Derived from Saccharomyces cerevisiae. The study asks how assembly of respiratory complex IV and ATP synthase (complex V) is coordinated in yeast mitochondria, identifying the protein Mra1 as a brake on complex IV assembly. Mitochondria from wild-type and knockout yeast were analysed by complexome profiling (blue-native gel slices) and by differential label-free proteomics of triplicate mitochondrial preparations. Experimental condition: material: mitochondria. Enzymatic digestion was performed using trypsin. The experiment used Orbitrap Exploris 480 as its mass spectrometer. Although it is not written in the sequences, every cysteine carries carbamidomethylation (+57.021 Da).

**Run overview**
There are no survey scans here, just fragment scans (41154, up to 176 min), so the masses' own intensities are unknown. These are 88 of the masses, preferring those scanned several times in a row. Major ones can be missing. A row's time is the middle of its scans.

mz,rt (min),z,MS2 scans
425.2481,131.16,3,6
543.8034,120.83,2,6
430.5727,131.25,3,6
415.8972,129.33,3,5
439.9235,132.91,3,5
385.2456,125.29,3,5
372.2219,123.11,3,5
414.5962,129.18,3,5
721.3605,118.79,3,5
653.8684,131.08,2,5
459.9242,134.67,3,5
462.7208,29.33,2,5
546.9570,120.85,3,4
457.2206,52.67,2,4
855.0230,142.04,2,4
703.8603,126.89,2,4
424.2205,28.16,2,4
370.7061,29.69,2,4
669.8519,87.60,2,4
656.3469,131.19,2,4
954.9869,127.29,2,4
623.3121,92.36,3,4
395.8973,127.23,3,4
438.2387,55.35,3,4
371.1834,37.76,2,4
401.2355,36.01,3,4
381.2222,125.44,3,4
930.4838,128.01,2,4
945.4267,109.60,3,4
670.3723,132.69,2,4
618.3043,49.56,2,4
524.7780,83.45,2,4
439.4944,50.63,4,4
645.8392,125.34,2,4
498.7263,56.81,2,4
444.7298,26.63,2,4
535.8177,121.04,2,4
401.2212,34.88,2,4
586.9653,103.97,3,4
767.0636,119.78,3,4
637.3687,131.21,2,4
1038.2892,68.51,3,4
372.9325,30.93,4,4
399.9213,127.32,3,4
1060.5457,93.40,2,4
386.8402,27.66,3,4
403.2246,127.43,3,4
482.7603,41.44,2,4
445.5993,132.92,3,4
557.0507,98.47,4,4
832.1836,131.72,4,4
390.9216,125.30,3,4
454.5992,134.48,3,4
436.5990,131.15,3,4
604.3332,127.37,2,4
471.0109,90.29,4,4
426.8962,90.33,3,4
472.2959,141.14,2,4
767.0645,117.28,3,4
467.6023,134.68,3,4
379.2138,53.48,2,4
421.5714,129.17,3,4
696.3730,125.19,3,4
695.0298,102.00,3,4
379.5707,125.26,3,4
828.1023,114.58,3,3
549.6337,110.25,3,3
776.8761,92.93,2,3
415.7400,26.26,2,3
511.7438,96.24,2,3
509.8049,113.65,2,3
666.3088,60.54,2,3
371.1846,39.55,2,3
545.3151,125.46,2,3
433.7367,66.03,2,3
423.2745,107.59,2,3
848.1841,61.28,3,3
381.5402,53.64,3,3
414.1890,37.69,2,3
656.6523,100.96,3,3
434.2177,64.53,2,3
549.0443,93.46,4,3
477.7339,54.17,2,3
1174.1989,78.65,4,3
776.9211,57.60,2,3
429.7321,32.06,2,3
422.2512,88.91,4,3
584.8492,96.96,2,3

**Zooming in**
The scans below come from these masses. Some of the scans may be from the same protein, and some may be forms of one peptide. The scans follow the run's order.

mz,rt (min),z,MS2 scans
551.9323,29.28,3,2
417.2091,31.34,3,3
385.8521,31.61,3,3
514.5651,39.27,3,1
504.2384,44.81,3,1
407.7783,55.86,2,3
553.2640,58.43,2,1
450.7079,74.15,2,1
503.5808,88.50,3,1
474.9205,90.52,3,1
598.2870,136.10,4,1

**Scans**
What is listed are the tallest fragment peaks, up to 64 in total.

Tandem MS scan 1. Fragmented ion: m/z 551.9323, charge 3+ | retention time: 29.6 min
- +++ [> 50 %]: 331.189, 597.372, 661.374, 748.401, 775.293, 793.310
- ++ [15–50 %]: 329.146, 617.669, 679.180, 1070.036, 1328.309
Rank 1: EM[Oxidation]KGDTDISPAAM[Oxidation]KK
Probability correct: 60%
Close rivals: anything else - 40%
Protein: Small ribosomal subunit protein bS1m (MRP51, Q02950), if the peptide is right
Fragment assignments: 661.374 y(6) | 793.310 b(7) | 331.189 y(6)²⁺ | 597.372 y(6)-CH4SO | 748.401 y(7) | 775.293 b(7)-H2O

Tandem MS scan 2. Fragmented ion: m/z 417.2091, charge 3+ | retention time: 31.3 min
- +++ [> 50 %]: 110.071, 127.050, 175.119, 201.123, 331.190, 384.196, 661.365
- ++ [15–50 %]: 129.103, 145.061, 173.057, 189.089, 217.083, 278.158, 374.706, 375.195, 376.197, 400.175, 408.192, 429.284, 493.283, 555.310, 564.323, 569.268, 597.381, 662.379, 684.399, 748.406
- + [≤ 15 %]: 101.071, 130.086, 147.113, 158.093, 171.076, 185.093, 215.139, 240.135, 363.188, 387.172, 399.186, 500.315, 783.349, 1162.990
Rank 1: GDTDISPAAM[Oxidation]KK
Probability correct: 99%
Protein: Small ribosomal subunit protein bS1m (MRP51, Q02950)
Fragment assignments: 331.190 y(6)²⁺ | 374.706 y(7)²⁺ | 145.061 a(2) | 748.406 y(7) | 129.103 y(1)-H2O | 564.323 y(5) | 173.057 b(2) | 493.283 y(4) | 429.284 y(4)-CH4SO | 387.172 internal PAAM[Oxidation] | 240.135 internal PAA | 147.113 y(1) | 130.086 y(1)-NH3

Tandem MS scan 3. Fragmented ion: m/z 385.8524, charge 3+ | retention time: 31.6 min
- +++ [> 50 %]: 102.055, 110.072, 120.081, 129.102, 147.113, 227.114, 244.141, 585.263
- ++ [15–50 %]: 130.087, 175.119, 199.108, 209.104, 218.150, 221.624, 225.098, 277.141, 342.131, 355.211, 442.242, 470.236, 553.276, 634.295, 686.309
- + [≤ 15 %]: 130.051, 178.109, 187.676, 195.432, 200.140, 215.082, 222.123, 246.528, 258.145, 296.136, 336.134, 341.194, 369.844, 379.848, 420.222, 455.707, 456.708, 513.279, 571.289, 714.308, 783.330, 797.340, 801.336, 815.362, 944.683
Rank 1: SRPEDESHAK
Probability correct: 99%
Protein: Small ribosomal subunit protein bS1m (MRP51, Q02950)
Fragment assignments: 129.102 y(1)-H2O | 585.263 b(5) | 227.114 b(2)-NH3 | 147.113 y(1) | 110.072 imm(H) | 102.055 imm(E) | 244.141 b(2) | 442.242 y(4) | 130.087 y(1)-NH3 | 277.141 y(5)-H2O²⁺ | 470.236 b(4) | 221.624 y(4)²⁺ | 225.098 internal SH | 355.211 y(3) | 209.104 internal HA | 686.309 y(6) | 553.276 y(5)-H2O | 218.150 y(2) | 342.131 internal PED | 714.308 b(6) | 296.136 internal SHA | 178.109 y(3)²⁺ | 379.848 precursor-H2O³⁺ | 801.336 b(7) | 797.340 y(7)-H2O | 783.330 b(7)-H2O | 456.708 y(8)²⁺ | 341.194 b(3) | 815.362 y(7) | 200.140 y(2)-H2O | 571.289 y(5)

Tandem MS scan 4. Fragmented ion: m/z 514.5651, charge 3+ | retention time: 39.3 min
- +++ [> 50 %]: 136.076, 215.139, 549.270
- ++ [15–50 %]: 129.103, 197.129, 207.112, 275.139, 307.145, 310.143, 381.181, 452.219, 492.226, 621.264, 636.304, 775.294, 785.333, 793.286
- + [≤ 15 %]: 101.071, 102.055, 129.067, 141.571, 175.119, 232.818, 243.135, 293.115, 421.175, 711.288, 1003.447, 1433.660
Rank 1: EM[Oxidation]KGDTDISPAAM[Dioxidation]K
Probability correct: 40%
Close rivals: anything else - 60%
Protein: Small ribosomal subunit protein bS1m (MRP51, Q02950), if the peptide is right
Fragment assignments: 549.270 y(5) | 636.304 y(6) | 129.103 y(1)-H2O | 275.139 y(5)²⁺ | 381.181 y(3) | 452.219 y(4) | 775.294 b(7)-H2O | 310.143 y(2) | 293.115 y(2)-NH3 | 102.055 a(1)

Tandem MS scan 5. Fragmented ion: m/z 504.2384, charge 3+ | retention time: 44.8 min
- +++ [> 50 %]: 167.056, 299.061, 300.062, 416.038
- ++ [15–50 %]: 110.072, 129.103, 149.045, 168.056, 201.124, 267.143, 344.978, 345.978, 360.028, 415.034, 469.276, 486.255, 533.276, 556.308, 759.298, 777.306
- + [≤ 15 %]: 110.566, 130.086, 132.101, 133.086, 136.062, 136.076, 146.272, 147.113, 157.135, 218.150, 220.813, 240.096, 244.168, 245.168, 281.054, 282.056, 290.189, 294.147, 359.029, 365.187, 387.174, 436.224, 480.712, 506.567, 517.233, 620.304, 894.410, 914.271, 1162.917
Rank 1: EMKGDTDISPAAM[Oxidation]K at M+1
Probability correct: 99%
Protein: Small ribosomal subunit protein bS1m (MRP51, Q02950)
Fragment assignments: 533.276 y(5) | 777.306 b(7) | 469.276 y(5)-CH4SO | 129.103 y(1)-H2O | 556.308 y(6)-CH4SO | 267.143 y(5)²⁺ | 759.298 b(7)-H2O | 620.304 y(6) | 436.224 y(4) | 365.187 y(3) | 147.113 y(1) | 480.712 b(9)-NH3²⁺ | 294.147 y(2) | 130.086 y(1)-NH3

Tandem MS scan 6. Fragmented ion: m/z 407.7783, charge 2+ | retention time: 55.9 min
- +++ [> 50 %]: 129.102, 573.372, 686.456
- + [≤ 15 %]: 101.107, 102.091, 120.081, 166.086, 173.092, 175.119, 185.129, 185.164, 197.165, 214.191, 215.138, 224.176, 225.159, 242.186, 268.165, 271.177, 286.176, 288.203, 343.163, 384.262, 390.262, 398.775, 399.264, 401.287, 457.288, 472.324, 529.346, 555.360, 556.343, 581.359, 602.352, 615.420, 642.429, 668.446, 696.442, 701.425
Rank 1: KITALIR
Probability correct: 99%
Protein: Small ribosomal subunit protein bS1m (MRP51, Q02950)
Fragment assignments: 573.372 y(5) | 686.456 y(6) | 472.324 y(4) | 175.119 y(1) | 399.264 precursor-NH3²⁺ | 271.177 y(2)-NH3 | 101.107 a(1) | 286.176 internal ITA | 668.446 y(6)-H2O | 401.287 y(3) | 242.186 b(2) | 224.176 b(2)-H2O | 214.191 a(2) | 225.159 b(2)-NH3 | 556.343 y(5)-NH3 | 384.262 y(3)-NH3 | 398.775 precursor-H2O²⁺ | 215.138 internal IT | 555.360 y(5)-H2O | 288.203 y(2) | 173.092 internal TA | 268.165 internal ITA-H2O | 185.129 internal AL

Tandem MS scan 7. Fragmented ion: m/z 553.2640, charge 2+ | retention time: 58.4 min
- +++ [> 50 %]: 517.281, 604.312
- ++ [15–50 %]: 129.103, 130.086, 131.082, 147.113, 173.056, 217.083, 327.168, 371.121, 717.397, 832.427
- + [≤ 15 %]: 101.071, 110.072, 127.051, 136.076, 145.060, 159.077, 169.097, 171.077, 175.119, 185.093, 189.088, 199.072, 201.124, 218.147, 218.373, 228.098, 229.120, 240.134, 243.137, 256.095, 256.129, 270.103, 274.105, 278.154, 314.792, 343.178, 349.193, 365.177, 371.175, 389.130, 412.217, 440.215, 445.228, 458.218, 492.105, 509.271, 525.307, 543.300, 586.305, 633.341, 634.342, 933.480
Compared with scan 2, the neutral mass is about 144.09 Da lighter. Recurring here: that scan's b(2) and y(1). Shifted by that mass: that scan's y(4) to 349.193 (y(3) here), y(7) to 604.312 (y(6) here).
Rank 1: GDTDISPAAMK
Probability correct: 99%
Protein: Small ribosomal subunit protein bS1m (MRP51, Q02950)
Fragment assignments: 604.312 y(6) | 517.281 y(5) | 717.397 y(7) | 832.427 y(8) | 147.113 y(1) | 129.103 y(1)-H2O | 173.056 b(2) | 371.121 b(4)-H2O | 217.083 internal DT | 130.086 y(1)-NH3 | 327.168 internal SPAA | 278.154 y(2) | 201.124 internal IS | 389.130 b(4) | 240.134 internal PAA | 349.193 y(3) | 199.072 internal DT-H2O | 933.480 y(9) | 145.060 a(2) | 586.305 y(6)-H2O | 274.105 b(3) | 256.095 b(3)-H2O | 371.175 internal PAAM | 189.088 internal DT-CO | 185.093 internal SP | 229.120 internal DI | 169.097 internal PA | 256.129 internal SPA

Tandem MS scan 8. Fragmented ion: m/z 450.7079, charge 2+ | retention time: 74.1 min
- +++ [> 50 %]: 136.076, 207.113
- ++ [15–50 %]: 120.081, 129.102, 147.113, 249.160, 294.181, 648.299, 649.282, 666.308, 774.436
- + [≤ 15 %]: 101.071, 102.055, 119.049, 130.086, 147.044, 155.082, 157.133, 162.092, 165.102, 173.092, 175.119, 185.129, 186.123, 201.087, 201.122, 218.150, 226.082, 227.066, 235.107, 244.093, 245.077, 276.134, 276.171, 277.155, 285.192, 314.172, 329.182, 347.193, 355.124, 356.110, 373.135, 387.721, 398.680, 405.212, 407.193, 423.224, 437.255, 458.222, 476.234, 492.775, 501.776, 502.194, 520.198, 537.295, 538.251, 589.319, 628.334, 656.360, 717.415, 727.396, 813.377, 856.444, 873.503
Rank 1: SFQDEFK
Probability correct: 99%
Protein: Small ribosomal subunit protein bS1m (MRP51, Q02950)
Fragment assignments: 207.113 a(2) | 120.081 imm(F) | 649.282 y(5)-NH3 | 666.308 y(5) | 129.102 y(1)-H2O | 147.113 y(1) | 294.181 y(2) | 648.299 y(5)-H2O | 538.251 y(4) | 130.086 y(1)-NH3 | 373.135 internal QDE | 102.055 imm(E) | 405.212 y(3)-H2O | 101.071 imm(Q) | 235.107 b(2) | 423.224 y(3) | 813.377 y(6) | 355.124 internal QDE-H2O | 244.093 internal QD | 277.155 y(2)-NH3 | 407.193 y(6)²⁺ | 227.066 internal DE-H2O | 398.680 y(6)-NH3²⁺ | 276.171 y(2)-H2O | 245.077 internal DE | 276.134 internal FQ

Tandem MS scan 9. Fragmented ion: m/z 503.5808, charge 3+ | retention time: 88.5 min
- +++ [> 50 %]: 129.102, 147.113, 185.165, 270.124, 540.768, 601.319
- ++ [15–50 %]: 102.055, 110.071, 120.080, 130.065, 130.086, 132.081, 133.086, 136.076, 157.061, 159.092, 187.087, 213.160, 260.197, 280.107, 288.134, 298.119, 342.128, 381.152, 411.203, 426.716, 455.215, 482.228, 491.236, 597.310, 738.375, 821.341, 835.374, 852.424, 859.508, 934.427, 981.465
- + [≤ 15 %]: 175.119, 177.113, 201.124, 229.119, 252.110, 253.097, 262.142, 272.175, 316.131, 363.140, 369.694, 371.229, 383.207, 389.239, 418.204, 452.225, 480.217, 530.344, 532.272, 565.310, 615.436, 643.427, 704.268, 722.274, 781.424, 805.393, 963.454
Rank 1: EWLVENHPDELK
Probability correct: 90%
Protein: Small ribosomal subunit protein bS1m (MRP51, Q02950)
Fragment assignments: 601.319 y(5) | 147.113 y(1) | 129.102 y(1)-H2O | 540.768 y(9)²⁺ | 185.165 internal LV-CO | 981.465 y(8) | 130.086 y(1)-NH3 | 260.197 y(2) | 110.071 imm(H) | 491.236 y(8)²⁺ | 482.228 y(8)-H2O²⁺ | 288.134 a(2) | 298.119 b(2)-H2O | 852.424 y(7) | 597.310 y(10)²⁺ | 426.716 y(7)²⁺ | 738.375 y(6) | 342.128 internal PDE | 213.160 internal LV | 455.215 internal PDEL | 159.092 imm(W) | 102.055 a(1) | 381.152 internal ENH | 411.203 b(3)-H2O | 369.694 y(6)²⁺ | 316.131 b(2) | 480.217 internal VENH | 201.124 internal VE-CO | 389.239 y(3) | 963.454 y(8)-H2O | 229.119 internal VE | 252.110 internal NH | 371.229 y(3)-H2O | 363.140 internal ENH-H2O | 418.204 y(7)-NH3²⁺

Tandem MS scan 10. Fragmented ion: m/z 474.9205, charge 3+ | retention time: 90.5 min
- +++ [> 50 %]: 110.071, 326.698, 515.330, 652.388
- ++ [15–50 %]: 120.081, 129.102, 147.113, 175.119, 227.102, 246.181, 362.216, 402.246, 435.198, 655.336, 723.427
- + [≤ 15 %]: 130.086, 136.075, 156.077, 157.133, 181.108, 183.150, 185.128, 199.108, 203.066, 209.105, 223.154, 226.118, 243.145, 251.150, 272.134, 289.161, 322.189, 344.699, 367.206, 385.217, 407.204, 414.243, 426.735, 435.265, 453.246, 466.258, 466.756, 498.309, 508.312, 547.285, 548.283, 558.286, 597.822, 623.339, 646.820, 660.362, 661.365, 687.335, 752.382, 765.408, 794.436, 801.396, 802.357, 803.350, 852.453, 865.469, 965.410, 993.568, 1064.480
Rank 1: LN[Deamidated]SNKLEDYVVK
Probability correct: 98%
Protein: Small ribosomal subunit protein bS1m (MRP51, Q02950)
Fragment assignments: 129.102 y(1)-H2O | 147.113 y(1) | 655.336 y(11)²⁺ | 246.181 y(2) | 136.075 imm(Y) | 865.469 y(7) | 130.086 y(1)-NH3 | 752.382 y(6) | 646.820 y(11)-NH3²⁺ | 508.312 y(4) | 558.286 b(5) | 623.339 y(5) | 597.822 y(10)²⁺ | 993.568 y(8)

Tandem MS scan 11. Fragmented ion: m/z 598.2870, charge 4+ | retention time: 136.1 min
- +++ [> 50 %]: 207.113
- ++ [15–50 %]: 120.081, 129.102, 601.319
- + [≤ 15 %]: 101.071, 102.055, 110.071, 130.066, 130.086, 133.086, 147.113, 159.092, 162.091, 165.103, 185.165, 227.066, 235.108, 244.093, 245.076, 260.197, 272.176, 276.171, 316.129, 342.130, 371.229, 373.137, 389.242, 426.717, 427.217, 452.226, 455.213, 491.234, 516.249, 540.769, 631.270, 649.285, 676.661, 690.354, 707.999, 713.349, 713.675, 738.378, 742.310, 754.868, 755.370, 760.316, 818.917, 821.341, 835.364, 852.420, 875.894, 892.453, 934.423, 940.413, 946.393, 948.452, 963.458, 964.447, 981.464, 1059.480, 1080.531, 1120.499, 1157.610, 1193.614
Compared with scan 9, this peptide measures about 881.40 Da heavier. Recurring here: that scan's y(3), y(5), y(6), y(7), y(7)²⁺, y(8), y(8)²⁺ and y(9)²⁺.
Rank 1: SFQDEFKEWLVENHPDELK
Probability correct: 99%
Protein: Small ribosomal subunit protein bS1m (MRP51, Q02950)
Fragment assignments: 207.113 a(2) | 120.081 imm(F) | 601.319 y(5) | 129.102 y(1)-H2O | 981.464 y(8) | 147.113 y(1) | 110.071 imm(H) | 260.197 y(2) | 101.071 imm(Q) | 1080.531 y(9) | 235.108 b(2) | 130.086 y(1)-NH3 | 159.092 imm(W) | 852.420 y(7) | 540.769 y(9)²⁺ | 342.130 internal PDE | 738.378 y(6) | 245.076 internal DE | 676.661 y(16)³⁺ | 1193.614 y(10) | 963.458 y(8)-H2O | 818.917 y(13)²⁺ | 244.093 internal QD | 276.171 internal FK | 102.055 imm(E) | 755.370 y(12)²⁺ M+1 | 427.217 y(7)²⁺ M+1 | 227.066 internal DE-H2O | 754.868 y(12)²⁺ | 426.717 y(7)²⁺ | 690.354 y(11)²⁺ | 455.213 internal PDEL | 389.242 y(3) | 373.137 internal QDE | 371.229 y(3)-H2O | 316.129 internal EW | 491.234 y(8)²⁺ | 892.453 y(14)²⁺

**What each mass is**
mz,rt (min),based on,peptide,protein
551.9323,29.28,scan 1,EM[Oxidation]KGDTDISPAAM[Oxidation]KK (uncertain),"MRP51, if the peptide is right"
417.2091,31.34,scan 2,GDTDISPAAM[Oxidation]KK,MRP51
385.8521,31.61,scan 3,SRPEDESHAK,MRP51
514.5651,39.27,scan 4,EM[Oxidation]KGDTDISPAAM[Dioxidation]K (only a guess),"MRP51, if the peptide is right"
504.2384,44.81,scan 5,EMKGDTDISPAAM[Oxidation]K at M+1,MRP51
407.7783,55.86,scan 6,KITALIR,MRP51
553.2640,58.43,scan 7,GDTDISPAAMK,MRP51
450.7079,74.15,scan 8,SFQDEFK,MRP51
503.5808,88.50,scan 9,EWLVENHPDELK,MRP51
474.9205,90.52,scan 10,LN[Deamidated]SNKLEDYVVK,MRP51
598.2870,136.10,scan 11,SFQDEFKEWLVENHPDELK,MRP51

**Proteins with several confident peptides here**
- Scans 2, 3, 5, 6, 7, 8, 9, 10 and 11: 9 peptides of Small ribosomal subunit protein bS1m (MRP51, Q02950). These scans cover residues 112-121, 127-141 and 145-182 of its 344 residues. Scans 1 and 4 may belong here too.